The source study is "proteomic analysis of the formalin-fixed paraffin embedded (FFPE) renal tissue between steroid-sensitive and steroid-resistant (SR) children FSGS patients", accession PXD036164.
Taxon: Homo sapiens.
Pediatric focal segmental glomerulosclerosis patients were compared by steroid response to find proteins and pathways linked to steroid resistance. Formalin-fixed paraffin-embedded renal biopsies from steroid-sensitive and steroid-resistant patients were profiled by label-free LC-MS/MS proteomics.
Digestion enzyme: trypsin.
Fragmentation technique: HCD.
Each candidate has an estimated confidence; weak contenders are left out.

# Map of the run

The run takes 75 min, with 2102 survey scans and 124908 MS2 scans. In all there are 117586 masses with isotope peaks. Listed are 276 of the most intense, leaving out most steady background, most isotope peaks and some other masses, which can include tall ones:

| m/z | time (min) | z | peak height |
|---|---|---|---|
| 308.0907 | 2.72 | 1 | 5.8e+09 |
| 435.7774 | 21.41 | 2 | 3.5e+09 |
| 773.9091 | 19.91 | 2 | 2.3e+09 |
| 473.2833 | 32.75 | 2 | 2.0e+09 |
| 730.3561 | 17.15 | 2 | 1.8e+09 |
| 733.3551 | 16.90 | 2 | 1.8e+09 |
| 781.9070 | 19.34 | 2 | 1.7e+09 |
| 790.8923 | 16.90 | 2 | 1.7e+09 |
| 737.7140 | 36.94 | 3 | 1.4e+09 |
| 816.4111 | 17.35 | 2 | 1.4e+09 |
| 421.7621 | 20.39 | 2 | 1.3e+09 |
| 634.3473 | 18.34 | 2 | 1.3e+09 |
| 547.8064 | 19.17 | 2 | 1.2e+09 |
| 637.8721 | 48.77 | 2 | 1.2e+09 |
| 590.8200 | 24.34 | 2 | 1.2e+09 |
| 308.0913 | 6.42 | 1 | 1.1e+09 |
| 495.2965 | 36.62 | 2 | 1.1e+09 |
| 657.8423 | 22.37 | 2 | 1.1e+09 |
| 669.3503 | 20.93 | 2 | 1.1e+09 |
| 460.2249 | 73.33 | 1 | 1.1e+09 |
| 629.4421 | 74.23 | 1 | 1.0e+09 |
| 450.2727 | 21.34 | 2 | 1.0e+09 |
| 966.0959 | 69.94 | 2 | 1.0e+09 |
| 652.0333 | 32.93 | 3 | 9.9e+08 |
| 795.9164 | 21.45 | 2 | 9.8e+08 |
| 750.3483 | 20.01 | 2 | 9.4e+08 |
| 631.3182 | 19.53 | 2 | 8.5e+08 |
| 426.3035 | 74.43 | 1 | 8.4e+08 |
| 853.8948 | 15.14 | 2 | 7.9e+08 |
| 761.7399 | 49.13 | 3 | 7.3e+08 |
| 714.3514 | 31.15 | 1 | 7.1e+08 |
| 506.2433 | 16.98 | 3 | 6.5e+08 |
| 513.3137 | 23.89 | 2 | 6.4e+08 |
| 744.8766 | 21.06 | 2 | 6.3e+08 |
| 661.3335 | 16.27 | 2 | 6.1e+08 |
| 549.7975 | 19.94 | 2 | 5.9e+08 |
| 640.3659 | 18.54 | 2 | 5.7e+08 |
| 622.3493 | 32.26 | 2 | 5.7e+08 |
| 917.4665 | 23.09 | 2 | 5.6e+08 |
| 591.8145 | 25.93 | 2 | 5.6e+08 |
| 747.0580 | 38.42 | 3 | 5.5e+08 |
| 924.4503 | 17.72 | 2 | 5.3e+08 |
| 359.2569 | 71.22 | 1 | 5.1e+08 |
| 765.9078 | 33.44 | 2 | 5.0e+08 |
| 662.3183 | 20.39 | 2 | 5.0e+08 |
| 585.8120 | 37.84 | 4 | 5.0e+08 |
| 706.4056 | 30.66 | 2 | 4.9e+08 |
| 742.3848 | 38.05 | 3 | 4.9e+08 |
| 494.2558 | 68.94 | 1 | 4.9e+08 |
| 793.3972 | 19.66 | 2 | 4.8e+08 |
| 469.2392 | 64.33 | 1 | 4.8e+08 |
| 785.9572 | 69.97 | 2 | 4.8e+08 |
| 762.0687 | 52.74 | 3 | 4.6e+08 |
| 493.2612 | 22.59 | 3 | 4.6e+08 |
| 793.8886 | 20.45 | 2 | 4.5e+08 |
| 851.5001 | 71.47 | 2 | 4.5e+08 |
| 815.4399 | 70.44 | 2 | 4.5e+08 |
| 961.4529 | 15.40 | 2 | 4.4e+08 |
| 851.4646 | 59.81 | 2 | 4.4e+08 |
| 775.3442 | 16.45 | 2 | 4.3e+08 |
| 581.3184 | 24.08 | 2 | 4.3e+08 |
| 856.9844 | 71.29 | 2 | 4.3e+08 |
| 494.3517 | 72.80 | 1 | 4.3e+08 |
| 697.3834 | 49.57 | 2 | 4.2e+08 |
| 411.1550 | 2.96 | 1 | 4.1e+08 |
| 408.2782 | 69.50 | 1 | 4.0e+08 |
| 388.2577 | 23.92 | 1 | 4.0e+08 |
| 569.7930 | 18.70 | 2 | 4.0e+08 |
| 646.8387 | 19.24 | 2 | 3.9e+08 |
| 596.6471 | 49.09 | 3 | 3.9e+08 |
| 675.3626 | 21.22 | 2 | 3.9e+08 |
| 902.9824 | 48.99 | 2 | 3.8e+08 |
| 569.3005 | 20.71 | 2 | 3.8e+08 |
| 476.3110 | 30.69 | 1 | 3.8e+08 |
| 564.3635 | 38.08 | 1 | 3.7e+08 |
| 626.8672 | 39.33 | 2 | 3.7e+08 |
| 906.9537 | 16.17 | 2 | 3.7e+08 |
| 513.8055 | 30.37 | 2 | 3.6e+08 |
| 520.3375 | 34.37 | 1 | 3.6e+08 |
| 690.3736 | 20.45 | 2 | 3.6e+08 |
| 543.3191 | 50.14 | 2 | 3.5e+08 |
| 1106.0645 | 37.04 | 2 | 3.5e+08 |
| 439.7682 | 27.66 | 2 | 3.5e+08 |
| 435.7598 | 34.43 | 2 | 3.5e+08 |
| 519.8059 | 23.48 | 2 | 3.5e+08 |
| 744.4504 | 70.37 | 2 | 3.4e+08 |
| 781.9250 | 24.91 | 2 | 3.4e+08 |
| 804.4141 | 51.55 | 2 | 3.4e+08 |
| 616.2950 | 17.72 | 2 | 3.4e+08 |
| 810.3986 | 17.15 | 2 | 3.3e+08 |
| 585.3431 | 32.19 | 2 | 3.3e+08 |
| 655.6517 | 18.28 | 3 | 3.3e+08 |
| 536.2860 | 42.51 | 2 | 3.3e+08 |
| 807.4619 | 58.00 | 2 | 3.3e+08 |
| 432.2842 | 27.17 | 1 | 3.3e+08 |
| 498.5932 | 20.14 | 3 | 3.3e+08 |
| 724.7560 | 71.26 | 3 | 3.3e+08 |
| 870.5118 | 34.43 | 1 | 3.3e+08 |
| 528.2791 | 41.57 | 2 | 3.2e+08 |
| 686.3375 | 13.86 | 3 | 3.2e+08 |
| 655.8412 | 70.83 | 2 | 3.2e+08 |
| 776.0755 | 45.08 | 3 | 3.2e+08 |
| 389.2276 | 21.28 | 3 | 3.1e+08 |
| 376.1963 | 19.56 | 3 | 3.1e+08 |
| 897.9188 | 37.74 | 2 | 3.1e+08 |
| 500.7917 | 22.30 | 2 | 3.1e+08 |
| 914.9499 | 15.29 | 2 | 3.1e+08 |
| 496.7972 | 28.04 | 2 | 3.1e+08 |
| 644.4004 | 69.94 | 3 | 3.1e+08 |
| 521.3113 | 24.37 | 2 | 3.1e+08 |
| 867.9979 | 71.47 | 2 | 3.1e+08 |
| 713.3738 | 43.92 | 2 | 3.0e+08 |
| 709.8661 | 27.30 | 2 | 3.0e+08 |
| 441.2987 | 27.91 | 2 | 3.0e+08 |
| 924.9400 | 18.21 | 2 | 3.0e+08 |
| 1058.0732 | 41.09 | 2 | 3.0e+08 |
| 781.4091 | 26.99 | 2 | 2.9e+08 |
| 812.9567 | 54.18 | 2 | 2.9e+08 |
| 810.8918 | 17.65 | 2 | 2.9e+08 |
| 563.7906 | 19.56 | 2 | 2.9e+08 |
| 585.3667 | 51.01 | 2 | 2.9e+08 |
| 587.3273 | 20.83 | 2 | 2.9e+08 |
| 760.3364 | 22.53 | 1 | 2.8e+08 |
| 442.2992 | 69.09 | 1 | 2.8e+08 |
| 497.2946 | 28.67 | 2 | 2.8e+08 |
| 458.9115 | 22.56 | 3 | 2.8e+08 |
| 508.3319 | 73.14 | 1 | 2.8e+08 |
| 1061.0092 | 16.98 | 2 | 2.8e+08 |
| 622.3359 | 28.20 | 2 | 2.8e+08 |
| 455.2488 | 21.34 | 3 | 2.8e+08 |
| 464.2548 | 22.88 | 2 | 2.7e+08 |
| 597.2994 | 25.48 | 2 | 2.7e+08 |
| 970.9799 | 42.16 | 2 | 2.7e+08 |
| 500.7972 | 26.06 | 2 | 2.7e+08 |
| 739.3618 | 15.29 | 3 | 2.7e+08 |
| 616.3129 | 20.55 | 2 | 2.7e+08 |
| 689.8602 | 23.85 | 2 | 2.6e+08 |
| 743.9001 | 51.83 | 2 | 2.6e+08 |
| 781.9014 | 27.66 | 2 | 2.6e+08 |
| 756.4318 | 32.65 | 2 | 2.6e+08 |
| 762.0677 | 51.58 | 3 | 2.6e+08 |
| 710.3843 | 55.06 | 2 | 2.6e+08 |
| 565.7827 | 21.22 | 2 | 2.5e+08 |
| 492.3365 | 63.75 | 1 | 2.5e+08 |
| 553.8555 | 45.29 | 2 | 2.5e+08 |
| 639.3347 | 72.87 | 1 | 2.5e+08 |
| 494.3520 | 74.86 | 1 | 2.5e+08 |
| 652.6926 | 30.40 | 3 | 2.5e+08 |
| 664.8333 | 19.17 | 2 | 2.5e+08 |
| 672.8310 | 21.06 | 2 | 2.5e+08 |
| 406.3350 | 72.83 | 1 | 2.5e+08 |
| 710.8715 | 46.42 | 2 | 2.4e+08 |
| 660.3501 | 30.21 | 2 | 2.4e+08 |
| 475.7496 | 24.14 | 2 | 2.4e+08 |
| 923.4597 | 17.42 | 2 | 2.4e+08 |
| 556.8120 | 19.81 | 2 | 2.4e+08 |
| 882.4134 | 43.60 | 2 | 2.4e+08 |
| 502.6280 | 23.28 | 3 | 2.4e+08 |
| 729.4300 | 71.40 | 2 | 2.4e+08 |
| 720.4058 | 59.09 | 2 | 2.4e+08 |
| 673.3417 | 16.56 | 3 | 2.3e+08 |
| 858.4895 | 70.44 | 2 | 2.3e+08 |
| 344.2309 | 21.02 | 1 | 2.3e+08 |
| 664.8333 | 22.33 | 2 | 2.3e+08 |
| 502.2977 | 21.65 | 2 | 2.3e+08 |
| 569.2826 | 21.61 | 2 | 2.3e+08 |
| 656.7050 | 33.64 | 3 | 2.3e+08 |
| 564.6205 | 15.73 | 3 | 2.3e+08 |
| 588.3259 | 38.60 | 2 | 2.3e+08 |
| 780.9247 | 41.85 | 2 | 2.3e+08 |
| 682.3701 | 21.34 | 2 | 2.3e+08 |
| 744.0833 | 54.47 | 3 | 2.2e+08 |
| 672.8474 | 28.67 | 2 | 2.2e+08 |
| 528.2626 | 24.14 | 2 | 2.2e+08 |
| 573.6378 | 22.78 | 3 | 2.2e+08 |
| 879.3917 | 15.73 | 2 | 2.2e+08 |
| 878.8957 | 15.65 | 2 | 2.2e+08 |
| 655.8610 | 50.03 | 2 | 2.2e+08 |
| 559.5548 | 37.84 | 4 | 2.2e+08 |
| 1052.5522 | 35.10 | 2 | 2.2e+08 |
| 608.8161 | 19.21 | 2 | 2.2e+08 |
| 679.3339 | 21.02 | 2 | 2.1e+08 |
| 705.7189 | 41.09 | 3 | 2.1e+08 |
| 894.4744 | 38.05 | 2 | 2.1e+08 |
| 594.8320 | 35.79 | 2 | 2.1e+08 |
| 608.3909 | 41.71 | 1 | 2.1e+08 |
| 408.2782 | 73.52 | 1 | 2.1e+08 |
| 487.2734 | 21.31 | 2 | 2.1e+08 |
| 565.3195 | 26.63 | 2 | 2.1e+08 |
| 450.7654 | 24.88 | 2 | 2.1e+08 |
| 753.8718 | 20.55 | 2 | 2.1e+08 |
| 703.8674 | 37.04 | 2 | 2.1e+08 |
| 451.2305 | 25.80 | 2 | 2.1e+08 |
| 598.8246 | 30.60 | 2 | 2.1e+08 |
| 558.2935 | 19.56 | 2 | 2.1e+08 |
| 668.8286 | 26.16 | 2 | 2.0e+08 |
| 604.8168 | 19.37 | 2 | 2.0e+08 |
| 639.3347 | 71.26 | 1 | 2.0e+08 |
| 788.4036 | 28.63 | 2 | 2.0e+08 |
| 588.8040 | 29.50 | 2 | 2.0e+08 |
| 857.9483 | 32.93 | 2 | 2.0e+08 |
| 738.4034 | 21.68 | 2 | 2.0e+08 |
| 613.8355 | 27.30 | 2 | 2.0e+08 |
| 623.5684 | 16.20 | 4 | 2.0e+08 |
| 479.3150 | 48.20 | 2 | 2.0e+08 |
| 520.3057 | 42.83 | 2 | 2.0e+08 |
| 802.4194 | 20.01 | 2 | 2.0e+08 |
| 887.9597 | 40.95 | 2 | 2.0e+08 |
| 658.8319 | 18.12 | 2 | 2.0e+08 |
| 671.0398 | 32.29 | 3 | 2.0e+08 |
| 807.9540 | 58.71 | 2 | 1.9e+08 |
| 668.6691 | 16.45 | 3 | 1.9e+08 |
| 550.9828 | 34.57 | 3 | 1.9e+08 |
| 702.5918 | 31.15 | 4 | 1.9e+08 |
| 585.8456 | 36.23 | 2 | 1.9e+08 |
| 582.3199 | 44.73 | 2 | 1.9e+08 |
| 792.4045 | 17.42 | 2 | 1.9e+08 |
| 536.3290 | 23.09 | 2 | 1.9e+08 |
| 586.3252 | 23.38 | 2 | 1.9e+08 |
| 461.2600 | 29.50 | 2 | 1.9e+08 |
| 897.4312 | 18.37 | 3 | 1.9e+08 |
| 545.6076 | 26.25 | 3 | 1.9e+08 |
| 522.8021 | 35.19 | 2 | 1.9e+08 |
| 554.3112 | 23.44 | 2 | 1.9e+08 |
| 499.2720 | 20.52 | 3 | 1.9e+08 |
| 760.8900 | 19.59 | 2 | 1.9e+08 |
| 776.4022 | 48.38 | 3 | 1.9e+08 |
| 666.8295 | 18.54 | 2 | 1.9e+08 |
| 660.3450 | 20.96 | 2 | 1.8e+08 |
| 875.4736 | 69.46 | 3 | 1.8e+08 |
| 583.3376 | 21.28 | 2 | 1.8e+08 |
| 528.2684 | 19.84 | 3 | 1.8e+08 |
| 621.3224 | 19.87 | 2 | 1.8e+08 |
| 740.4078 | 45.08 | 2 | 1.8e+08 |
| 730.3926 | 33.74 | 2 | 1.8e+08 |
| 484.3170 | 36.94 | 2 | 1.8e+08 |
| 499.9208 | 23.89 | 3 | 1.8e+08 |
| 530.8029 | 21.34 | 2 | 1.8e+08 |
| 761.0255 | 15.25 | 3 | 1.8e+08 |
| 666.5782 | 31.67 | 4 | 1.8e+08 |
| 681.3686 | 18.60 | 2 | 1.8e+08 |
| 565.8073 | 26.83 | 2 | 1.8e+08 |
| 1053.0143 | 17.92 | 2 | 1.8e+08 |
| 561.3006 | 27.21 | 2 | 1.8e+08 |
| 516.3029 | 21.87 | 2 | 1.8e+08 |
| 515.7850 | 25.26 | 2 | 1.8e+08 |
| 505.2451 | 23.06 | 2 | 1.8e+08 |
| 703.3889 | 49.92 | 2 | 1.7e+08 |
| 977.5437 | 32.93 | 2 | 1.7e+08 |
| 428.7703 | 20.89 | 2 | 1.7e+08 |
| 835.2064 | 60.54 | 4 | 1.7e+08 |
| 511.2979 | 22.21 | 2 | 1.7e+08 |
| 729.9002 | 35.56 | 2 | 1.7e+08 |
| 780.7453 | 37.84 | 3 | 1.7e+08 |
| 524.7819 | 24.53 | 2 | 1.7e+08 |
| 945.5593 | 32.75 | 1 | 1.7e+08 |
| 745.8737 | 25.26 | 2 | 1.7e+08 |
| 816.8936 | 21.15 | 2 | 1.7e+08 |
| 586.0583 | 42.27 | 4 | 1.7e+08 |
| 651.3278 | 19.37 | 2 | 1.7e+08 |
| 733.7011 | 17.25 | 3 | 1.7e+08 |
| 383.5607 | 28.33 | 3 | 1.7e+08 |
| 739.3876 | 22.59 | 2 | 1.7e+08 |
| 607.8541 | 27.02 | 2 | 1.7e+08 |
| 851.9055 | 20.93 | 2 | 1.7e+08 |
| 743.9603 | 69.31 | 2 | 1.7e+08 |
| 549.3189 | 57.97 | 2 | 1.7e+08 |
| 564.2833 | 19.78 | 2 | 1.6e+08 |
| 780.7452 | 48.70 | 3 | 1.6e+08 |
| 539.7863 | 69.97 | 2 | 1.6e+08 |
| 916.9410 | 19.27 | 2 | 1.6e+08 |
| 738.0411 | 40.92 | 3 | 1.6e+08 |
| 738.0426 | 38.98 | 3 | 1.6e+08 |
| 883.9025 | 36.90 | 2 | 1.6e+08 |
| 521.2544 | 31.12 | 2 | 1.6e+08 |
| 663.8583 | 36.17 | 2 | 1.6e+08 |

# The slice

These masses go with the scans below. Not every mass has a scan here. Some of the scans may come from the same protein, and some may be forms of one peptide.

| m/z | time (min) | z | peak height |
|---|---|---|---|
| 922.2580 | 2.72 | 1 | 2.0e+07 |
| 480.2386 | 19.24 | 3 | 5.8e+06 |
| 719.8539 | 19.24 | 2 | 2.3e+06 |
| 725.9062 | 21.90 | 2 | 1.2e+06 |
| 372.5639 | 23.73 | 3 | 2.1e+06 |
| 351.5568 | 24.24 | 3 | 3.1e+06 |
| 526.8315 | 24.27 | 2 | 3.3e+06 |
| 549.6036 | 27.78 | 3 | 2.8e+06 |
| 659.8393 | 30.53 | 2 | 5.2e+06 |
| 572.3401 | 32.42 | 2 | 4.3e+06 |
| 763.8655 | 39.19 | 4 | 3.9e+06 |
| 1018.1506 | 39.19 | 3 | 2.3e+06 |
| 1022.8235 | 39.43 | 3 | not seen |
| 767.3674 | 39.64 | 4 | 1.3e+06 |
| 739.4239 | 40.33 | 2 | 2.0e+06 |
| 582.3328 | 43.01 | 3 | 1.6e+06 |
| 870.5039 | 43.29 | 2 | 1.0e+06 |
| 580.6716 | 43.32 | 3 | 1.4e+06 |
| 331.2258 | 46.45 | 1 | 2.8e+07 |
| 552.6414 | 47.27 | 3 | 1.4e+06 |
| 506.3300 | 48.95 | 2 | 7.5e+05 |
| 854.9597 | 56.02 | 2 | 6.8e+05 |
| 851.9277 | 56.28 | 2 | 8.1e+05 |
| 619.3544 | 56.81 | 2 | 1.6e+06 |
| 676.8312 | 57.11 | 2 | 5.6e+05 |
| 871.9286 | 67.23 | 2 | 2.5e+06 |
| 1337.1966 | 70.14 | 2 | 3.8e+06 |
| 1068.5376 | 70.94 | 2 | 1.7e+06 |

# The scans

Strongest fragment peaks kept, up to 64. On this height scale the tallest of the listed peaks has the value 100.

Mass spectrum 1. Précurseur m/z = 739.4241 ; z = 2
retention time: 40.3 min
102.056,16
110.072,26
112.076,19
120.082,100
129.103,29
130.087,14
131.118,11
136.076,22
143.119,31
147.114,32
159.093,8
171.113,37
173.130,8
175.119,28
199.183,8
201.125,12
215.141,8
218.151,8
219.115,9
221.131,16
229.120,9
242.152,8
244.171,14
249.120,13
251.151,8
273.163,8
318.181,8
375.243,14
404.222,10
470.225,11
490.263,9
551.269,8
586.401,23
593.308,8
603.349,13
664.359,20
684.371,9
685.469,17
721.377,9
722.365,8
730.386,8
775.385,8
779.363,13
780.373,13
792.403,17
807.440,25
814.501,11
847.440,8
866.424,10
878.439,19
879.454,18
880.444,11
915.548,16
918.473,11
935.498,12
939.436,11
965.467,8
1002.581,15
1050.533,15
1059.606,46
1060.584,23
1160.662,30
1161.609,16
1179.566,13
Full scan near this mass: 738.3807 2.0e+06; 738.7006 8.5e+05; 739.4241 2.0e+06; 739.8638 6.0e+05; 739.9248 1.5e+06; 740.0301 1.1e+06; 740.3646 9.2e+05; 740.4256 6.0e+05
Peaks accounted for: 147.114 [y1+] | 586.401 [y5+] | 685.469 [y6+] | 814.501 [y7+] | 915.548 [y8+] | 1002.581 [y9+] | 1059.606 [y10+] | 1160.662 [y11+] | 171.113 [b2+] | 318.181 [b3+] | 129.103 [y1-H2O+] | 130.087 [y1-NH3+] | 143.119 [a2+] | 102.056 [immonium E] | 120.082 [immonium F]
Hits:
1) VAFTGSTEVGK[+27.9949]LIK	probable, 90%
Source protein: Aldehyde dehydrogenase 1A1 (ALDH1A1, P00352)

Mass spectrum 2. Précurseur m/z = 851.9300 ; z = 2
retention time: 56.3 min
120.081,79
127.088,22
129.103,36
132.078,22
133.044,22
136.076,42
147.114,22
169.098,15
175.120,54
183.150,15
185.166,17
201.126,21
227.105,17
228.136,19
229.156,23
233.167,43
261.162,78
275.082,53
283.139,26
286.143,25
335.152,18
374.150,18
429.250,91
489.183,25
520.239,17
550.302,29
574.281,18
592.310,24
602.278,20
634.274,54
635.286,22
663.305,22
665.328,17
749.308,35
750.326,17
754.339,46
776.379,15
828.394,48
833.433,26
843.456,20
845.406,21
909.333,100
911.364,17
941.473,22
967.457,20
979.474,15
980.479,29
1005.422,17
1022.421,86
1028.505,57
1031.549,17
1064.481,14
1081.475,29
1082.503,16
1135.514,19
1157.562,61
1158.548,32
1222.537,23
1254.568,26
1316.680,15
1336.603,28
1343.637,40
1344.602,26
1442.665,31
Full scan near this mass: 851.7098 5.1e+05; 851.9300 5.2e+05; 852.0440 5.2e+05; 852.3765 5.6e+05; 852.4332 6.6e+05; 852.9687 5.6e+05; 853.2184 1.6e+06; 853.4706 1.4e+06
Peaks accounted for: 175.120 [y1+] | 550.302 [y4+] | 665.328 [y5+] | 828.394 [y6+] | 941.473 [y7+] | 1028.505 [y8+] | 1157.562 [y9+] | 1343.637 [y10+] | 1442.665 [y11+] | 261.162 [b2+] | 663.305 [y10-H2O++] | 1135.514 [b9-H2O+] | 233.167 [a2+] | 120.081 [immonium F] | 136.076 [immonium Y]
Hits:
1) IFVE[+57.0215]ESIYDEFVR	favoured, 75%
2) anything else	outside chance, 25%
Source protein: Aldehyde dehydrogenase 1A1 (ALDH1A1, P00352), if the peptide is right

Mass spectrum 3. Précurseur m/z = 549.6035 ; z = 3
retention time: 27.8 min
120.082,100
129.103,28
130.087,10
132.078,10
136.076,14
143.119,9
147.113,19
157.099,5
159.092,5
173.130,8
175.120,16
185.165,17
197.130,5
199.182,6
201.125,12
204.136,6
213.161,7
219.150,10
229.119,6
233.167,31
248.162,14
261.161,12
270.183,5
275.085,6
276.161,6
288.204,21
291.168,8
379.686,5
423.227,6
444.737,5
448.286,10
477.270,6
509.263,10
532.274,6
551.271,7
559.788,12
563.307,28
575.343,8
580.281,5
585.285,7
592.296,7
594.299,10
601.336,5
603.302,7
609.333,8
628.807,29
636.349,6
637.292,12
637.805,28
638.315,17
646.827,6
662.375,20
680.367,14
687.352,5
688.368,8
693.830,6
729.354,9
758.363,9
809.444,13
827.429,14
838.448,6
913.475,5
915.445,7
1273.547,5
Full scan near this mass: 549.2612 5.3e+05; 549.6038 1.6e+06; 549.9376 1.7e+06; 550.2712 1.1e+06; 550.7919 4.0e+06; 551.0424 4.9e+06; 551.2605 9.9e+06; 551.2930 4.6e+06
Peaks accounted for: 147.113 [y1+] | 204.136 [y2+] | 291.168 [y3+] | 477.270 [y5+] | 592.296 [y6+] | 729.354 [y7+] | 915.445 [y8+] | 1273.547 [y11+] | 693.830 [y12++] | 261.161 [b2+] | 129.103 [y1-H2O+] | 130.087 [y1-NH3+] | 758.363 [y13-H2O++] | 233.167 [a2+] | 120.082 [immonium F] | 159.092 [immonium W]
Hits:
1) IFIN[+0.9840]NEWHDSVSGK	uncertain, 55%
2) IFINN[+0.9840]EWHDSVSGK	uncertain, 45%
Source protein: Aldehyde dehydrogenase 1A1 (ALDH1A1, P00352)

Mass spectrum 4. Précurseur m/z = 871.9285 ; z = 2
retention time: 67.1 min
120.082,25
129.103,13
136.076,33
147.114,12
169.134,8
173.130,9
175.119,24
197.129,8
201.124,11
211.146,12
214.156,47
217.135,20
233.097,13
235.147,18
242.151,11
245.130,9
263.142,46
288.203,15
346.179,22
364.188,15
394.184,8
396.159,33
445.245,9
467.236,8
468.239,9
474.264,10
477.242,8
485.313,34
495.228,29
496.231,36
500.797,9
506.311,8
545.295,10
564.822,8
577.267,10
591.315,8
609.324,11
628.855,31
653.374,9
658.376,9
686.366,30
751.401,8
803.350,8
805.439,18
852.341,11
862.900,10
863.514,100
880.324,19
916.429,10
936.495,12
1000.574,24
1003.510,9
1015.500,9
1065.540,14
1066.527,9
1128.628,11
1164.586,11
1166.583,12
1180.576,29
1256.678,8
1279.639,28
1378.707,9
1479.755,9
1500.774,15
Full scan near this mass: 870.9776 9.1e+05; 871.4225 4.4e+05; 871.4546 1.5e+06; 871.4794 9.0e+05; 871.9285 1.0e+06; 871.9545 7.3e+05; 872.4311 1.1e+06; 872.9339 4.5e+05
Peaks accounted for: -
Hits: not identified

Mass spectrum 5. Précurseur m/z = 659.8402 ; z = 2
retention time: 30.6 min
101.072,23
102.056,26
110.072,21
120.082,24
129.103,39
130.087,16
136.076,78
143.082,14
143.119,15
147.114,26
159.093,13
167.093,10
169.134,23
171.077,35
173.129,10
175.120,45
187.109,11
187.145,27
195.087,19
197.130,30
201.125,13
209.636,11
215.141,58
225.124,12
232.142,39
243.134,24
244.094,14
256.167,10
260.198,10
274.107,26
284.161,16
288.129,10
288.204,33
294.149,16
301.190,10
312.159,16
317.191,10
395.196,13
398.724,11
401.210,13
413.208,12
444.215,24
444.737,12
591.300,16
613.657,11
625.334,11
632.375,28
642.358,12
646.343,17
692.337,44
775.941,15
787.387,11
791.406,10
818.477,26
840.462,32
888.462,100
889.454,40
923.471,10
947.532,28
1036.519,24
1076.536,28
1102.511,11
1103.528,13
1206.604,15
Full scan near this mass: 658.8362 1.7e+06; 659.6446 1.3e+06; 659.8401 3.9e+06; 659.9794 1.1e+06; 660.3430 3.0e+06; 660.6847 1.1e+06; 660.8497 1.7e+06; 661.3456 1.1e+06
Peaks accounted for: 175.120 [y1+] | 232.142 [y2+] | 444.215 [y4+] | 591.300 [y5+] | 692.337 [y6+] | 791.406 [y7+] | 888.462 [y8+] | 444.737 [y8++] | 1076.536 [y10+] | 243.134 [b2+] | 225.124 [b2-H2O+] | 312.159 [b3-H2O+] | 413.208 [b4-H2O+] | 102.056 [a1+] | 215.141 [a2+] | 120.082 [immonium F]
Hits:
1) ELSTPVTFPDGR	secure, 99%
Source protein: Cytochrome P450 4A11 (CYP4A11, Q02928) (or a close relative)
Further peaks fit a co-eluting peptide: SADVESVVSGTLR (2+), giving 274.107 [b3+] | 288.204 [y2+] | 632.375 [y6+] | 787.387 [b8+] | 818.477 [y8+]

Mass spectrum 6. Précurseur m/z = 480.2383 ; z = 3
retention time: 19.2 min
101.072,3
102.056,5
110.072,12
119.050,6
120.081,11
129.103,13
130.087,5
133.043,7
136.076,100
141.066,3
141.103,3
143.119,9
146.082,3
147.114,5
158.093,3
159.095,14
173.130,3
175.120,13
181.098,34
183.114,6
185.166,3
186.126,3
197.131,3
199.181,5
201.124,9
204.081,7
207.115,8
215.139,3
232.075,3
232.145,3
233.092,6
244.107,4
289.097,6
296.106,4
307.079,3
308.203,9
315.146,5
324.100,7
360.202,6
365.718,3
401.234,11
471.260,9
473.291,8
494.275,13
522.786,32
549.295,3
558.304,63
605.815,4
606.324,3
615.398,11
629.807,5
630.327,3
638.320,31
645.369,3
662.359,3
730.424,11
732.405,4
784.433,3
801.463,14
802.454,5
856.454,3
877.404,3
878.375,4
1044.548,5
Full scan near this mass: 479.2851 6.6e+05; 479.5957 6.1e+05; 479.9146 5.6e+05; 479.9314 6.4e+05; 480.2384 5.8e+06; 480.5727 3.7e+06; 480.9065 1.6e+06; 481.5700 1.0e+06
Peaks accounted for: 175.120 [y1+] | 232.145 [y2+] | 360.202 [y3+] | 473.291 [y4+] | 615.398 [y5+] | 308.203 [y5++] | 730.424 [y6+] | 365.718 [y6++] | 801.463 [y7+] | 401.234 [y7++] | 494.275 [y8++] | 522.786 [y9++] | 558.304 [y10++] | 638.320 [y11++] | 324.100 [b2+] | 158.093 [y1-NH3+] | 784.433 [y7-NH3+] | 549.295 [y10-H2O++] | 629.807 [y11-NH3++] | 296.106 [a2+] | 204.081 [internal C[+57.0215]A-CO] | 232.075 [internal C[+57.0215]A] | 244.107 [internal GW] | 289.097 [internal C[+57.0215]AG] | 315.146 [internal AGW] | 101.072 [immonium Q] | 133.043 [immonium C(cam)] | 136.076 [immonium Y] | 159.095 [immonium W]
Hits:
1) YC[+57.0215]AGWADK[+14.0157]IQGR	probable, 90%
Source protein: Aldehyde dehydrogenase 1A1 (ALDH1A1, P00352)

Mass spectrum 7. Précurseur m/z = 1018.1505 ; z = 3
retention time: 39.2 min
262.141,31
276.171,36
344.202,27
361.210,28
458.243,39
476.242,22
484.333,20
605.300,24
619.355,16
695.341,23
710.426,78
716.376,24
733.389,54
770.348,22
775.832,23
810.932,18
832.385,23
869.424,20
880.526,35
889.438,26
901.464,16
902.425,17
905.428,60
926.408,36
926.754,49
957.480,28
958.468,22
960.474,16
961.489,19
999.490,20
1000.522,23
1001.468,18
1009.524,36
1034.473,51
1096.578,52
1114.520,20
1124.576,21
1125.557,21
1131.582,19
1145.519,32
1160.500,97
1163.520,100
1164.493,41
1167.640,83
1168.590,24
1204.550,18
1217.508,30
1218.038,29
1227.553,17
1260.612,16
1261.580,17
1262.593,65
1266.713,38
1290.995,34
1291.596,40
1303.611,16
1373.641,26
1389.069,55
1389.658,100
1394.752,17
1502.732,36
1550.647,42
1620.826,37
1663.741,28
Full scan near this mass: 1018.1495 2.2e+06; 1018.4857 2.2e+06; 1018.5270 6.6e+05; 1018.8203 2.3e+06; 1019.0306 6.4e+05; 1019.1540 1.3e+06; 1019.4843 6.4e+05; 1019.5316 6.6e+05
Peaks accounted for: 262.141 [y2+] | 361.210 [y3+] | 476.242 [y4+] | 905.428 [y8+] | 1034.473 [y9+] | 1163.520 [y10+] | 1262.593 [y11+] | 1550.647 [y13+] | 775.832 [y13++] | 1663.741 [y14+] | 832.385 [y14++] | 1160.500 [y20++] | 1217.508 [y21++] | 276.171 [b2+] | 619.355 [b5+] | 733.389 [b6+] | 1131.582 [b10+] | 1260.612 [b11+] | 1389.658 [b12+] | 695.341 [b12++] | 1502.732 [b13+] | 716.376 [b6-NH3+] | 1001.468 [b17-NH3++]
Hits:
1) KFPVFNPATEEELC[+57.0215]QVEEGDKEDVDK	secure, 99%
Source protein: Aldehyde dehydrogenase 1A1 (ALDH1A1, P00352)

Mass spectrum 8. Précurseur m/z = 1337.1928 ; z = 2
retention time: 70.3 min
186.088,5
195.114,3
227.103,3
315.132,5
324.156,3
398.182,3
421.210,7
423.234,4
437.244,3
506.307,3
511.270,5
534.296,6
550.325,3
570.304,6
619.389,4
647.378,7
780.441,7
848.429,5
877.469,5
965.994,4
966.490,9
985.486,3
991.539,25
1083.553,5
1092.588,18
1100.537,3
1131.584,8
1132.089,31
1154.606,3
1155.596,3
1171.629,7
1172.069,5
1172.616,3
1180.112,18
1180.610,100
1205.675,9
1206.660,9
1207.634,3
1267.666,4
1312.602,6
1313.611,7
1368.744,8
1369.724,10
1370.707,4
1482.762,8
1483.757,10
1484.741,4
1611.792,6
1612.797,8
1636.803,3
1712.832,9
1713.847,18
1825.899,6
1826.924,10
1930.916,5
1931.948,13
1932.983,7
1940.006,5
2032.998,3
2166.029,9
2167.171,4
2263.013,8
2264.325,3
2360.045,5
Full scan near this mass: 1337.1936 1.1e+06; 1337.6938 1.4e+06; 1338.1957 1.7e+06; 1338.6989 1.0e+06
Peaks accounted for: 423.234 [y3+] | 570.304 [y4+] | 780.441 [y6+] | 991.539 [y8+] | 1092.588 [y9+] | 1205.675 [y10+] | 1368.744 [y11+] | 1482.762 [y12+] | 1611.792 [y13+] | 1712.832 [y14+] | 1131.584 [y19++] | 1180.112 [y20++] | 186.088 [b2+] | 315.132 [b3+] | 848.429 [b8+] | 877.469 [y7-NH3+] | 1171.629 [y20-NH3++] | 324.156 [internal EPP] | 421.210 [internal EPPP] | 534.296 [internal PPPEL] | 550.325 [internal PPELL] | 647.378 [internal PPPELL] | 1483.757 [y12+ M+1] | 1612.797 [y13+ M+1] | 1713.847 [y14+ M+1]
Hits:
1) NAEPPPELLTENYITPNPIFFTR	secure, 99%
Source protein: Sulfite oxidase, mitochondrial (SUOX, P51687)

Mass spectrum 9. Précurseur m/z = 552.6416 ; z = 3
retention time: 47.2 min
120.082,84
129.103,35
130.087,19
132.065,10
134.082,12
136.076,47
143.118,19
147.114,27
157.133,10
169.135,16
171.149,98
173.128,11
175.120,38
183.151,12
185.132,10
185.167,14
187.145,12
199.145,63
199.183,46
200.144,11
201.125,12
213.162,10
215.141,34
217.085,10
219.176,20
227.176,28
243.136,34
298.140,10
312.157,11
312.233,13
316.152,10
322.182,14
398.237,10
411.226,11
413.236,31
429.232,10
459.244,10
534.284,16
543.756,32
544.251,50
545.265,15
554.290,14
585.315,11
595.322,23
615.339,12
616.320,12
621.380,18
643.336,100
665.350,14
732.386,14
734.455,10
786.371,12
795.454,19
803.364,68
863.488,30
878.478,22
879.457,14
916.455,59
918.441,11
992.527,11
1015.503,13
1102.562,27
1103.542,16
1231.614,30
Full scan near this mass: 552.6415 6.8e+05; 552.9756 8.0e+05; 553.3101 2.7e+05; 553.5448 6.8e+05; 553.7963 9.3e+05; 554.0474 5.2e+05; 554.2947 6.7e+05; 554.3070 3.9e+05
Peaks accounted for: 175.120 [y1+] | 322.182 [y2+] | 459.244 [y3+] | 643.336 [y5+] | 803.364 [y6+] | 916.455 [y7+] | 1015.503 [y8+] | 1102.562 [y9+] | 199.145 [b2+] | 312.233 [b3+] | 732.386 [b13-H2O++] | 171.149 [a2+] | 298.140 [internal ESV-H2O] | 316.152 [internal ESV] | 120.082 [immonium F]
Hits:
1) VVIIESVLC[+57.0215]PSHFR	secure, 99%
Source protein: Actin-related protein 10 (ACTR10, Q9NZ32)

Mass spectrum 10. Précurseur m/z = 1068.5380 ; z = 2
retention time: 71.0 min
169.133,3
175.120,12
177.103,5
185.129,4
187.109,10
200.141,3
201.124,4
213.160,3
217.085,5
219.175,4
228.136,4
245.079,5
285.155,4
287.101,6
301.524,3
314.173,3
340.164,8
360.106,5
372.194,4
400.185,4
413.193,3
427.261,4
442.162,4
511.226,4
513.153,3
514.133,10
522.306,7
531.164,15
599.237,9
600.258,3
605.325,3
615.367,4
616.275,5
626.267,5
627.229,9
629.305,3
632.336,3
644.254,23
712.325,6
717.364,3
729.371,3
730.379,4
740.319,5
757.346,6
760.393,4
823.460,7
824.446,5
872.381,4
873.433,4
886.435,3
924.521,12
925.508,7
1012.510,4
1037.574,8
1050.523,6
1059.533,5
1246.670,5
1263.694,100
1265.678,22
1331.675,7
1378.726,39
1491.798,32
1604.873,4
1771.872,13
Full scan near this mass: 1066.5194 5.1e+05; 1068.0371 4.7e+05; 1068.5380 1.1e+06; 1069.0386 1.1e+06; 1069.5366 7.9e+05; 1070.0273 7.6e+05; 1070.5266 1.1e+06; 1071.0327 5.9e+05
Peaks accounted for: 175.120 [y1+] | 522.306 [y4+] | 823.460 [y7+] | 924.521 [y8+] | 1263.694 [y11+] | 1378.726 [y12+] | 1491.798 [y13+] | 1604.873 [y14+] | 245.079 [b2+] | 360.106 [b3+] | 531.164 [b5+] | 644.254 [b6+] | 757.346 [b7+] | 1246.670 [y11-NH3+] | 513.153 [b5-H2O+] | 514.133 [b5-NH3+] | 627.229 [b6-NH3+] | 740.319 [b7-NH3+] | 217.085 [a2+] | 1059.533 [precursor-NH3++] | 200.141 [internal NI-CO] | 201.124 [internal IS] | 228.136 [internal NI] | 285.155 [internal GNI] | 287.101 [internal DGN] | 400.185 [internal DGNI]
Hits:
1) DEDGNILDPELTSTISLFR as its M+1 isotope	secure, 99%
Source protein: Dedicator of cytokinesis protein 1 (DOCK1, Q14185)

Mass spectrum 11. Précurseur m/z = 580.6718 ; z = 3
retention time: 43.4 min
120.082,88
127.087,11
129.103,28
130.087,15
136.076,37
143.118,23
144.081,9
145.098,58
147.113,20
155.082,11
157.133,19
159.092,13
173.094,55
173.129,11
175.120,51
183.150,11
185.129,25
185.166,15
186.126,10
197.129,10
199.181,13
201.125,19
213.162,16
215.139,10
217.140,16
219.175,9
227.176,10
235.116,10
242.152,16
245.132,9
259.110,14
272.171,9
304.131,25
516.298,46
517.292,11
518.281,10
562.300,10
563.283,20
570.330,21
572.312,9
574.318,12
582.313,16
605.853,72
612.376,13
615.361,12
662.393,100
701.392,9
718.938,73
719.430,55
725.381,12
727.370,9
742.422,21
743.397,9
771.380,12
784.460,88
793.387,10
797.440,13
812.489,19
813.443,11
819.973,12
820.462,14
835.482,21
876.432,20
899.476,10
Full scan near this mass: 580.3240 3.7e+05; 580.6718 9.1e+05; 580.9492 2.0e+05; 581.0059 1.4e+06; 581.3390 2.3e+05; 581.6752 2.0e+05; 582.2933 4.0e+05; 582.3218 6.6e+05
Peaks accounted for: 175.120 [y1+] | 742.422 [y6+] | 570.330 [y9++] | 605.853 [y10++] | 662.393 [y11++] | 718.938 [y12++] | 784.460 [y13++] | 819.973 [y14++] | 173.094 [b2+] | 304.131 [b3+] | 725.381 [y6-NH3+] | 155.082 [b2-H2O+] | 145.098 [a2+] | 157.133 [internal LA-CO] | 185.129 [internal LA] | 185.166 [internal LV-CO] | 199.181 [internal LL-CO] | 213.162 [internal LV] | 217.140 [internal ML-CO] | 227.176 [internal LL] | 242.152 [internal LQ] | 245.132 [internal ML]
Hits:
1) TAMLLALQRPELVER	secure, 99%
Source protein: sn-1-specific diacylglycerol lipase ABHD11 (ABHD11, Q8NFV4)

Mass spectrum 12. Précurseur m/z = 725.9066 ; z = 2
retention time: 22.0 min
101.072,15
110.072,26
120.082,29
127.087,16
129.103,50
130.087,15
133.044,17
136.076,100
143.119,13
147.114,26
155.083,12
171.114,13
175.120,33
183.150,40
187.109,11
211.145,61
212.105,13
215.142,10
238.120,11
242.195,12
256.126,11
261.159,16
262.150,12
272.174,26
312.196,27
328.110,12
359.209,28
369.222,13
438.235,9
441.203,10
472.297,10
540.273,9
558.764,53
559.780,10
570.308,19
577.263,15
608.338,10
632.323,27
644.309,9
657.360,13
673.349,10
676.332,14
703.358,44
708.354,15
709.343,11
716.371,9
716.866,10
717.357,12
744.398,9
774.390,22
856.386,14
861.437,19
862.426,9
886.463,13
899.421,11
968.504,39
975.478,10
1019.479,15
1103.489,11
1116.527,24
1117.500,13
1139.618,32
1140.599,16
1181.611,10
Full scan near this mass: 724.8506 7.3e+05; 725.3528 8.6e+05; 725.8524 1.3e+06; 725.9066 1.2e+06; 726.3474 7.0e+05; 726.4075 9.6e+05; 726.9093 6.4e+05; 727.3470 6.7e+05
Peaks accounted for: 147.114 [y1+] | 657.360 [y6+] | 886.463 [y8+] | 1139.618 [y11+] | 570.308 [y11++] | 211.145 [b2+] | 312.196 [b3+] | 129.103 [y1-H2O+] | 130.087 [y1-NH3+] | 968.504 [y9-NH3+] | 183.150 [a2+] | 101.072 [immonium Q]
Hits:
1) PLTPGVTQGPQIDK	uncertain, 55%
2) anything else	uncertain, 45%
Source protein: Aldehyde dehydrogenase 1A1 (ALDH1A1, P00352), if the peptide is right

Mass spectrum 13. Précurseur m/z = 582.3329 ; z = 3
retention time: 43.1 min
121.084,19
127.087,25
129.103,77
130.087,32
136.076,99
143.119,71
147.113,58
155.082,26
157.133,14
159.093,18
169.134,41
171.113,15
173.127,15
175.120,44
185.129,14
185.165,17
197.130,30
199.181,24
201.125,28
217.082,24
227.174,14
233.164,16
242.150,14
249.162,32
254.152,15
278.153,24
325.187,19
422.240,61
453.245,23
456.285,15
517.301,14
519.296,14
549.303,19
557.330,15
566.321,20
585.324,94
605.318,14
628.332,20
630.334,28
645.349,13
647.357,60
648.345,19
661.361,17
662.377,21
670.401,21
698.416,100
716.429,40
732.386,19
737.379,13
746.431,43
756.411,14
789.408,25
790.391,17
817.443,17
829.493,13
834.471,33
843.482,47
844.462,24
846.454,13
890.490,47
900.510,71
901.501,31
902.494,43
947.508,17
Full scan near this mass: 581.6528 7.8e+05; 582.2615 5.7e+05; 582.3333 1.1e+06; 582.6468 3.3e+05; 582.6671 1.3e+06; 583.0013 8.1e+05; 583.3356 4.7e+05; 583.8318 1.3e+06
Peaks accounted for: 147.113 [y1+] | 278.153 [y2+] | 519.296 [y4+] | 647.357 [y5+] | 746.431 [y6+] | 843.482 [y7+] | 422.240 [y7++] | 900.510 [y8+] | 645.349 [y11++] | 185.129 [b2+] | 456.285 [b4+] | 585.324 [b5+] | 698.416 [b6+] | 902.494 [b8+] | 129.103 [y1-H2O+] | 130.087 [y1-NH3+] | 630.334 [y5-NH3+] | 605.318 [b11-NH3++] | 157.133 [a2+] | 557.330 [a5+] | 254.152 [internal GPV] | 325.187 [internal PVQ] | 453.245 [internal PVQQ]
Hits:
1) IAK[+14.0157]EEIFGPVQQIMK	favoured, 65%
2) IAKE[+14.0157]EIFGPVQQIMK	outside chance, 20%
3) anything else	outside chance, 15%
Source protein: Aldehyde dehydrogenase 1A1 (ALDH1A1, P00352)

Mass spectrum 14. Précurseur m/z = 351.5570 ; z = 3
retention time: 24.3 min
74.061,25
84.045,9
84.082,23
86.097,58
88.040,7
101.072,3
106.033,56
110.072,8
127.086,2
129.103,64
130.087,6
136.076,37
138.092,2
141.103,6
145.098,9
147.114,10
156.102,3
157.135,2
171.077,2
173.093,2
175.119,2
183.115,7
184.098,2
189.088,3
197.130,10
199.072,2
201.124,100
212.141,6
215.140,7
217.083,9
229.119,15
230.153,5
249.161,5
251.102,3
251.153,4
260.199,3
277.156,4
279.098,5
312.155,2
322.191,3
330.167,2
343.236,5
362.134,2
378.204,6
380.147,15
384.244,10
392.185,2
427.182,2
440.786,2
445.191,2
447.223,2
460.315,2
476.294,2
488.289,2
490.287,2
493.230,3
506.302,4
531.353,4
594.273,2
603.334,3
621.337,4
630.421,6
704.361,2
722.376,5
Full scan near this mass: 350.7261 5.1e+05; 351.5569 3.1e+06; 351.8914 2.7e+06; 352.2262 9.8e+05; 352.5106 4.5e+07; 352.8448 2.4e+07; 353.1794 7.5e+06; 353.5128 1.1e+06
Peaks accounted for: 147.114 [y1+] | 74.061 [y1++] | 260.199 [y2+] | 460.315 [y4+] | 531.353 [y5+] | 630.421 [y6+] | 384.244 [y7++] | 440.786 [y8++] | 173.093 [b2+] | 129.103 [y1-H2O+] | 130.087 [y1-NH3+] | 145.098 [a2+] | 322.191 [internal ALH] | 84.082 [immonium K-NH3] | 86.097 [immonium L/I] | 110.072 [immonium H]
Hits:
1) TALHVASLIK	secure, 98%
Source protein: Aldehyde dehydrogenase 1A1 (ALDH1A1, P00352)

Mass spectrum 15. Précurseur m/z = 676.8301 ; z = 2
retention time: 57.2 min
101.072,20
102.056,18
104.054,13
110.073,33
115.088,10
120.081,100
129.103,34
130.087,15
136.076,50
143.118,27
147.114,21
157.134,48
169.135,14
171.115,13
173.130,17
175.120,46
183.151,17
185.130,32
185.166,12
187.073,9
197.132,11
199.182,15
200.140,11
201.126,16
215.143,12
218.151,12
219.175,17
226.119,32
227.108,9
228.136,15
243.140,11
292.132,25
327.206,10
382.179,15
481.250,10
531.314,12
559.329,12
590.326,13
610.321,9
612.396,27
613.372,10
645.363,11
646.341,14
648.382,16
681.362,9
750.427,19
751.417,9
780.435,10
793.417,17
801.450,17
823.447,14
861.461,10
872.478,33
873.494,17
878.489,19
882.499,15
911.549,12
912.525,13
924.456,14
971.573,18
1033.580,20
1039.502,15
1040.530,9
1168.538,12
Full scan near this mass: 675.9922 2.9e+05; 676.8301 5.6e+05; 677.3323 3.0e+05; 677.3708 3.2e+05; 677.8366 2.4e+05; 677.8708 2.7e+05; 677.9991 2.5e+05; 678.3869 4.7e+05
Peaks accounted for: -
Hits: unidentified

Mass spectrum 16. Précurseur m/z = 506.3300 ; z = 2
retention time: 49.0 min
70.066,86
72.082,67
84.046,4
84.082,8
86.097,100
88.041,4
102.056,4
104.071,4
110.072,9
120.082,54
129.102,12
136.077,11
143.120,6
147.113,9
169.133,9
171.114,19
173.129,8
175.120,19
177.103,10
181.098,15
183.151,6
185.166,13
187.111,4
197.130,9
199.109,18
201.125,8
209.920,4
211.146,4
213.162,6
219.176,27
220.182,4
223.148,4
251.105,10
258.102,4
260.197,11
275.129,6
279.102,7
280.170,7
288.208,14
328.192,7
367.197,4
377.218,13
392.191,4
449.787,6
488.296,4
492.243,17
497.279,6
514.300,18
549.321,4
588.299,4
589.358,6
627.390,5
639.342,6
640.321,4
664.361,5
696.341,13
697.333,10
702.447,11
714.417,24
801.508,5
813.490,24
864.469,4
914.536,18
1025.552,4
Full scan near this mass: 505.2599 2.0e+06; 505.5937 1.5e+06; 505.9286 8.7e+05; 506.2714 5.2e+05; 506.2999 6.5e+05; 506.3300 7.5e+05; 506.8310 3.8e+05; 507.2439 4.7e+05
Peaks accounted for: 147.113 [y1+] | 260.197 [y2+] | 589.358 [y5+] | 702.447 [y6+] | 801.508 [y7+] | 449.787 [y8++] | 211.146 [b2+] | 129.102 [y1-H2O+] | 183.151 [a2+] | 70.066 [immonium P] | 72.082 [immonium V] | 84.082 [immonium K-NH3] | 86.097 [immonium L/I] | 88.041 [immonium D]
Hits:
1) LPVLLTDLK	favoured, 80%
2) anything else	outside chance, 20%
Source protein: Aldehyde dehydrogenase 1A1 (ALDH1A1, P00352), if the peptide is right

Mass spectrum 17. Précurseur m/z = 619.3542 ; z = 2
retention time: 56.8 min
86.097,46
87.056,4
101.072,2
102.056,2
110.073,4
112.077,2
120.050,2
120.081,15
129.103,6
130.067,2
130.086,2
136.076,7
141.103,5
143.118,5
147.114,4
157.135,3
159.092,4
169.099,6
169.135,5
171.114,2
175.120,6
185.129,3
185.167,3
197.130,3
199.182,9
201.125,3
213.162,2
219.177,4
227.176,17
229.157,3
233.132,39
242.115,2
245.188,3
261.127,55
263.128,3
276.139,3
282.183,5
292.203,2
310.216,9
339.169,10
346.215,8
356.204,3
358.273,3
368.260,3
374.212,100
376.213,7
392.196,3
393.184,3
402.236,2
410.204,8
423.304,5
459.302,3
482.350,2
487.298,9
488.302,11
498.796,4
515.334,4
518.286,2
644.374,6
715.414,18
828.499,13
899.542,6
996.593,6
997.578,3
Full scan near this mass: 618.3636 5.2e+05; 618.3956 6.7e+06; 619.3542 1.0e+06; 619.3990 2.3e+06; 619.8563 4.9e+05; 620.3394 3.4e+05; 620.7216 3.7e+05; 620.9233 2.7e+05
Peaks accounted for: 175.120 [y1+] | 515.334 [y4+] | 644.374 [y5+] | 715.414 [y6+] | 828.499 [y7+] | 899.542 [y8+] | 996.593 [y9+] | 498.796 [y9++] | 242.115 [b2+] | 339.169 [b3+] | 410.204 [b4+] | 392.196 [b4-H2O+] | 393.184 [b4-NH3+] | 282.183 [internal PAL] | 86.097 [immonium L/I] | 87.056 [immonium N] | 102.056 [immonium E]
Hits:
1) [+27.9949]-VNPALAELNLR	probable, 90%
Source protein: Ribonuclease inhibitor (RNH1, P13489)

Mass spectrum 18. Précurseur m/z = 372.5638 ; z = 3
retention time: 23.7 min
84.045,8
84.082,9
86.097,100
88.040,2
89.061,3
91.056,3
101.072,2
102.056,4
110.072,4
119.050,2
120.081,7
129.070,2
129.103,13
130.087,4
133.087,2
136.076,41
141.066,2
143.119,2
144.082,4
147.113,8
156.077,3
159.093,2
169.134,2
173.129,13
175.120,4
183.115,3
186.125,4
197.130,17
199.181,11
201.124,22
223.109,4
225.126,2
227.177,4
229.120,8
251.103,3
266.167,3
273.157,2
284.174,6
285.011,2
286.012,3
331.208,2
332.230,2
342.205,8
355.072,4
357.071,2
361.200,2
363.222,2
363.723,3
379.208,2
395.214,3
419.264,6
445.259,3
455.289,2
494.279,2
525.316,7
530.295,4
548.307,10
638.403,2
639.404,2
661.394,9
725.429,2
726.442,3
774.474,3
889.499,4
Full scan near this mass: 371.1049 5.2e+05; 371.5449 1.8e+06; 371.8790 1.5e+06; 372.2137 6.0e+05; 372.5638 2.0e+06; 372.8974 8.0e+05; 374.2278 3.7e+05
Peaks accounted for: 147.113 [y1+] | 332.230 [y3+] | 419.264 [y4+] | 548.307 [y5+] | 661.394 [y6+] | 774.474 [y7+] | 889.499 [y8+] | 445.259 [y8++] | 227.177 [b2+] | 342.205 [b3+] | 455.289 [b4+] | 129.103 [y1-H2O+] | 130.087 [y1-NH3+] | 530.295 [y5-H2O+] | 199.181 [a2+] | 186.125 [internal GK] | 201.124 [internal LD-CO] | 229.120 [internal LD] | 273.157 [internal SGK] | 84.045 [immonium E-H2O] | 84.082 [immonium K-NH3] | 86.097 [immonium L/I] | 88.040 [immonium D] | 102.056 [immonium E]
Hits:
1) ILDLIESGKK	secure, 99%
Source protein: Aldehyde dehydrogenase 1A1 (ALDH1A1, P00352)

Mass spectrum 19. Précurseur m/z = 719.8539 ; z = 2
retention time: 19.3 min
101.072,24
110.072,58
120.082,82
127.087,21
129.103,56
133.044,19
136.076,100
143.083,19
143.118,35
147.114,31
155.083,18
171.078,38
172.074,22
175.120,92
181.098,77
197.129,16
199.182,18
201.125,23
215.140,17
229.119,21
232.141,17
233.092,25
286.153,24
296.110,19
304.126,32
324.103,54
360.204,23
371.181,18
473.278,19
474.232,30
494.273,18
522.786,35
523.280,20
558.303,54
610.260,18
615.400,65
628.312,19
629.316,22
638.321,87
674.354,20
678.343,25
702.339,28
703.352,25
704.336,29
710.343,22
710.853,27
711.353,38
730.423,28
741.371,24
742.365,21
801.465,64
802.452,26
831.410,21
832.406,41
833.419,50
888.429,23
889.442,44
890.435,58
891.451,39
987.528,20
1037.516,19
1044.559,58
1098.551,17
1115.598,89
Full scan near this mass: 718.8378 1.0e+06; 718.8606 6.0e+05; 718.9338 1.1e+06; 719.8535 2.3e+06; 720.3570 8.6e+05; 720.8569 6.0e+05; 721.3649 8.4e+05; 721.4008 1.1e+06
The same neutral mass as scan 6, in a different charge state and at about the same time. Shared peaks include scan 6's y3+, y5+, y6+, y7+, y8++, y9++, y10++ and y11++.
Peaks accounted for: 175.120 [y1+] | 232.141 [y2+] | 360.204 [y3+] | 473.278 [y4+] | 615.400 [y5+] | 730.423 [y6+] | 801.465 [y7+] | 987.528 [y8+] | 494.273 [y8++] | 1044.559 [y9+] | 522.786 [y9++] | 1115.598 [y10+] | 558.303 [y10++] | 638.321 [y11++] | 324.103 [b2+] | 629.316 [y11-H2O++] | 296.110 [a2+] | 710.853 [precursor-H2O++] | 101.072 [immonium Q] | 133.044 [immonium C(cam)] | 136.076 [immonium Y] | 711.353 [precursor-H2O++ M+1]
Hits:
1) YC[+57.0215]AGWADK[+14.0157]IQGR	probable, 90%
Source protein: Aldehyde dehydrogenase 1A1 (ALDH1A1, P00352)

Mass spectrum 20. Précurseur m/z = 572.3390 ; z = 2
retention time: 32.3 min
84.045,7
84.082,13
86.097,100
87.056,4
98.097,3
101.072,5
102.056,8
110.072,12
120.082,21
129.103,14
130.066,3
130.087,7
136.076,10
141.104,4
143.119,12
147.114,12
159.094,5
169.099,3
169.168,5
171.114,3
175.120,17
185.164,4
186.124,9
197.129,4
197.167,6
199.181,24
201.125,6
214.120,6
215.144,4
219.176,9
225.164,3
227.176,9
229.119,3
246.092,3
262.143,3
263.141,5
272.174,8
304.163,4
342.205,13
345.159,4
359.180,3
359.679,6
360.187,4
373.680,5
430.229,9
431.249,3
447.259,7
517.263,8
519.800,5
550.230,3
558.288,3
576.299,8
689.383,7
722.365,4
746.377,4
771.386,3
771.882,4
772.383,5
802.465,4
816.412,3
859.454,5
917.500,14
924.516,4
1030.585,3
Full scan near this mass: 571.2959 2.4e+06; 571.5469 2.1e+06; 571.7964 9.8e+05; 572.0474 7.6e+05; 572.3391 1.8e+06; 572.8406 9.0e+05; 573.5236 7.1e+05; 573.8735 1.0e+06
Relative to scan 18, the neutral mass is about 27.99 Da heavier. The peaks in common include that scan's b2+, b3+ and y1+. Shifted by that mass: that scan's y4+ to 447.259, y5+ to 576.299, y6+ to 689.383, y7+ to 802.465, y8+ to 917.500.
Peaks accounted for: 147.114 [y1+] | 447.259 [y4+] | 576.299 [y5+] | 689.383 [y6+] | 802.465 [y7+] | 917.500 [y8+] | 1030.585 [y9+] | 227.176 [b2+] | 342.205 [b3+] | 129.103 [y1-H2O+] | 130.087 [y1-NH3+] | 430.229 [y4-NH3+] | 558.288 [y5-H2O+] | 199.181 [a2+] | 186.124 [internal GK[+27.9949]-CO] | 201.125 [internal LD-CO] | 214.120 [internal GK[+27.9949]] | 229.119 [internal LD] | 84.045 [immonium E-H2O] | 84.082 [immonium K-NH3] | 86.097 [immonium L/I] | 102.056 [immonium E]
Hits:
1) ILDLIESGK[+27.9949]K	probable, 85%
2) anything else	outside chance, 15%
Source protein: Aldehyde dehydrogenase 1A1 (ALDH1A1, P00352)

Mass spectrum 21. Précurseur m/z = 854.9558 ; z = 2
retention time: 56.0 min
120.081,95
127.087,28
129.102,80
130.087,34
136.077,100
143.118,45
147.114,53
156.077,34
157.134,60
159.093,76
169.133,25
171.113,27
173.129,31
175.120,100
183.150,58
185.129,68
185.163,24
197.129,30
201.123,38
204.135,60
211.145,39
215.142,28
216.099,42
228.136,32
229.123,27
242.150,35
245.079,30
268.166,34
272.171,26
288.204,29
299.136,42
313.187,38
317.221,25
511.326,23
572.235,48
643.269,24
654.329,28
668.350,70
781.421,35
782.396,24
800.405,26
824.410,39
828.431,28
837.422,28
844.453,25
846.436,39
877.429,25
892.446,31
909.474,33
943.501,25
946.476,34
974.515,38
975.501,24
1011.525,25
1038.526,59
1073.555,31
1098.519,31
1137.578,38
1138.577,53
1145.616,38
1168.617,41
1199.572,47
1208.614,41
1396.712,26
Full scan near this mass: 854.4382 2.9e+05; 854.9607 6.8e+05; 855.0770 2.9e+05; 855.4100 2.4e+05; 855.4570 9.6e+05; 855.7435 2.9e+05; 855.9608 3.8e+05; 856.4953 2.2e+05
Peaks accounted for: 147.114 [y1+] | 204.135 [y2+] | 317.221 [y3+] | 668.350 [y6+] | 781.421 [y7+] | 909.474 [y8+] | 1038.526 [y9+] | 1137.578 [y10+] | 1208.614 [y11+] | 1396.712 [y13+] | 185.129 [b2+] | 313.187 [b3+] | 800.405 [b8+] | 129.102 [y1-H2O+] | 130.087 [y1-NH3+] | 892.446 [y8-NH3+] | 782.396 [b8-H2O+] | 157.134 [a2+] | 846.436 [precursor-NH3++] | 120.081 [immonium F] | 1138.577 [y10+ M+1]
Hits:
1) ALQSTAVEQIGM[+15.9949]FLGK	secure, 99%
Source protein: Atypical kinase COQ8A, mitochondrial (COQ8A, Q8NI60)

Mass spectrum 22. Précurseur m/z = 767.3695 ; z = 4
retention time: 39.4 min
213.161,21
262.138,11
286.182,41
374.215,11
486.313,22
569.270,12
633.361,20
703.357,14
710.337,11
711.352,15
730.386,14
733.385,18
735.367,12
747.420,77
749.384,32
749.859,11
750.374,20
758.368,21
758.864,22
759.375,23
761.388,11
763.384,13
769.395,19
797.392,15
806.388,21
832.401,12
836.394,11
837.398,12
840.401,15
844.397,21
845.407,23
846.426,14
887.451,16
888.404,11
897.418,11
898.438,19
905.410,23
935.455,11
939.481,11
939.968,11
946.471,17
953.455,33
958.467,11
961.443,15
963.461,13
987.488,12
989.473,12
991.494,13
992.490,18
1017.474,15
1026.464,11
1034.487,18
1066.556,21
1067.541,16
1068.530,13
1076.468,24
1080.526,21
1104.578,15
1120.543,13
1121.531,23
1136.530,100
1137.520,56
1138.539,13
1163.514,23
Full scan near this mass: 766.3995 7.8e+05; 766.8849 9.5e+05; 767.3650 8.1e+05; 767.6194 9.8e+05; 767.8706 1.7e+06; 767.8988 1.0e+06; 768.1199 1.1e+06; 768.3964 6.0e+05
Peaks accounted for: 262.138 [y2+] | 733.385 [y6+] | 905.410 [y8+] | 1163.514 [y10+] | 1076.468 [y18++] | 486.313 [b4+] | 747.420 [b6+] | 374.215 [b6++] | 888.404 [y8-NH3+] | 730.386 [b6-NH3+] | 750.374 [b13-NH3++]
Hits:
1) K[+14.0157]FPVFNPATEEELC[+57.0215]QVEEGDKEDVDK	outside chance, 35%
2) anything else	favoured, 65%
Source protein: Aldehyde dehydrogenase 1A1 (ALDH1A1, P00352), if the peptide is right

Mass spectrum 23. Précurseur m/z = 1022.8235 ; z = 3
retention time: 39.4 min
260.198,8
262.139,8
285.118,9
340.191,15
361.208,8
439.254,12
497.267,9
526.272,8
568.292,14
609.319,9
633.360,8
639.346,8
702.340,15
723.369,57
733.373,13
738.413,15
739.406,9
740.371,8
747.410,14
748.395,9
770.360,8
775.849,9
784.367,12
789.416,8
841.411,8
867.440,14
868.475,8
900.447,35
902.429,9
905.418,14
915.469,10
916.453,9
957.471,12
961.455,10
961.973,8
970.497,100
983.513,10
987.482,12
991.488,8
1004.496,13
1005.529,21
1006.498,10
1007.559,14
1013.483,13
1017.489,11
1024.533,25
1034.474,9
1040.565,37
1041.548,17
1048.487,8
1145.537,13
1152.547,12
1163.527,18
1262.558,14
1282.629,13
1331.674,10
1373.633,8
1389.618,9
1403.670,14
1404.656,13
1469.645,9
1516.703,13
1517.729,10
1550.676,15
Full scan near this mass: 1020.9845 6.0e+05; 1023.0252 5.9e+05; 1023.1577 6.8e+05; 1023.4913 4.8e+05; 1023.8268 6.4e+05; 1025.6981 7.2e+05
Peaks accounted for: 262.139 [y2+] | 361.208 [y3+] | 733.373 [y6+] | 905.418 [y8+] | 1034.474 [y9+] | 1163.527 [y10+] | 1262.558 [y11+] | 1550.676 [y13+] | 775.849 [y13++] | 747.410 [b6+] | 1403.670 [b12+] | 702.340 [b12++] | 1373.633 [y12-NH3+]
Hits:
1) K[+14.0157]FPVFNPATEEELC[+57.0215]QVEEGDKEDVDK	outside chance, 30%
2) anything else	favoured, 70%
Source protein: Aldehyde dehydrogenase 1A1 (ALDH1A1, P00352), if the peptide is right

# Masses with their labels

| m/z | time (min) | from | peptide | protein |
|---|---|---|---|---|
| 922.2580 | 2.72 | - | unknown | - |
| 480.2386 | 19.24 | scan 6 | YC[+57.0215]AGWADK[+14.0157]IQGR | ALDH1A1 |
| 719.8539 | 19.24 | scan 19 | YC[+57.0215]AGWADK[+14.0157]IQGR | ALDH1A1 |
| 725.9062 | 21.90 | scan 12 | PLTPGVTQGPQIDK (uncertain) | ALDH1A1, if the peptide is right |
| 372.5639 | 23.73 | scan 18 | ILDLIESGKK | ALDH1A1 |
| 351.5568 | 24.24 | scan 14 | TALHVASLIK | ALDH1A1 |
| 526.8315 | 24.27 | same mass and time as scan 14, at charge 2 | TALHVASLIK | ALDH1A1 |
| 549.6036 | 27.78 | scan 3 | IFIN[+0.9840]NEWHDSVSGK (site uncertain) | ALDH1A1 |
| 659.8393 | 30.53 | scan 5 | ELSTPVTFPDGR | CYP4A11 (or a close relative) |
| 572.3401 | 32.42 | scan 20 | ILDLIESGK[+27.9949]K | ALDH1A1 |
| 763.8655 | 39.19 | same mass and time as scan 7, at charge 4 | KFPVFNPATEEELC[+57.0215]QVEEGDKEDVDK | ALDH1A1 |
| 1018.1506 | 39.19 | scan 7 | KFPVFNPATEEELC[+57.0215]QVEEGDKEDVDK | ALDH1A1 |
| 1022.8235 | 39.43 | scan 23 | K[+14.0157]FPVFNPATEEELC[+57.0215]QVEEGDKEDVDK (only a guess) | ALDH1A1, if the peptide is right |
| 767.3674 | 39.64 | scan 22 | K[+14.0157]FPVFNPATEEELC[+57.0215]QVEEGDKEDVDK (only a guess) | ALDH1A1, if the peptide is right |
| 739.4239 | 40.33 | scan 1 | VAFTGSTEVGK[+27.9949]LIK | ALDH1A1 |
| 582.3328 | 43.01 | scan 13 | IAK[+14.0157]EEIFGPVQQIMK (site uncertain) | ALDH1A1 |
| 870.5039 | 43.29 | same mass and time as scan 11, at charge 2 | TAMLLALQRPELVER | ABHD11 |
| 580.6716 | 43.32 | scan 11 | TAMLLALQRPELVER | ABHD11 |
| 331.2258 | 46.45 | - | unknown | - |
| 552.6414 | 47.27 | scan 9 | VVIIESVLC[+57.0215]PSHFR | ACTR10 |
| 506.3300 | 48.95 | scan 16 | LPVLLTDLK (uncertain) | ALDH1A1, if the peptide is right |
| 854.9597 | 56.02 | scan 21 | ALQSTAVEQIGM[+15.9949]FLGK | COQ8A |
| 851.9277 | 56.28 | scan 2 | IFVE[+57.0215]ESIYDEFVR (uncertain) | ALDH1A1, if the peptide is right |
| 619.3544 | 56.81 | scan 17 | [+27.9949]-VNPALAELNLR | RNH1 |
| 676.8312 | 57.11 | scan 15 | unknown | - |
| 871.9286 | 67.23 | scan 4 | unknown | - |
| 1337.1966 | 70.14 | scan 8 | NAEPPPELLTENYITPNPIFFTR | SUOX |
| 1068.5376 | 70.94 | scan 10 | DEDGNILDPELTSTISLFR as its M+1 isotope | DOCK1 |

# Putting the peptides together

- Scans 1, 3, 6, 7, 13, 14, 18, 19 and 20: 7 peptides of Aldehyde dehydrogenase 1A1 (ALDH1A1, P00352). These scans cover residues 23-62, 132-143, 201-210, 242-255, 354-363 and 396-410 of its 501 residues. Scans 2, 12, 16, 22 and 23 may belong here too.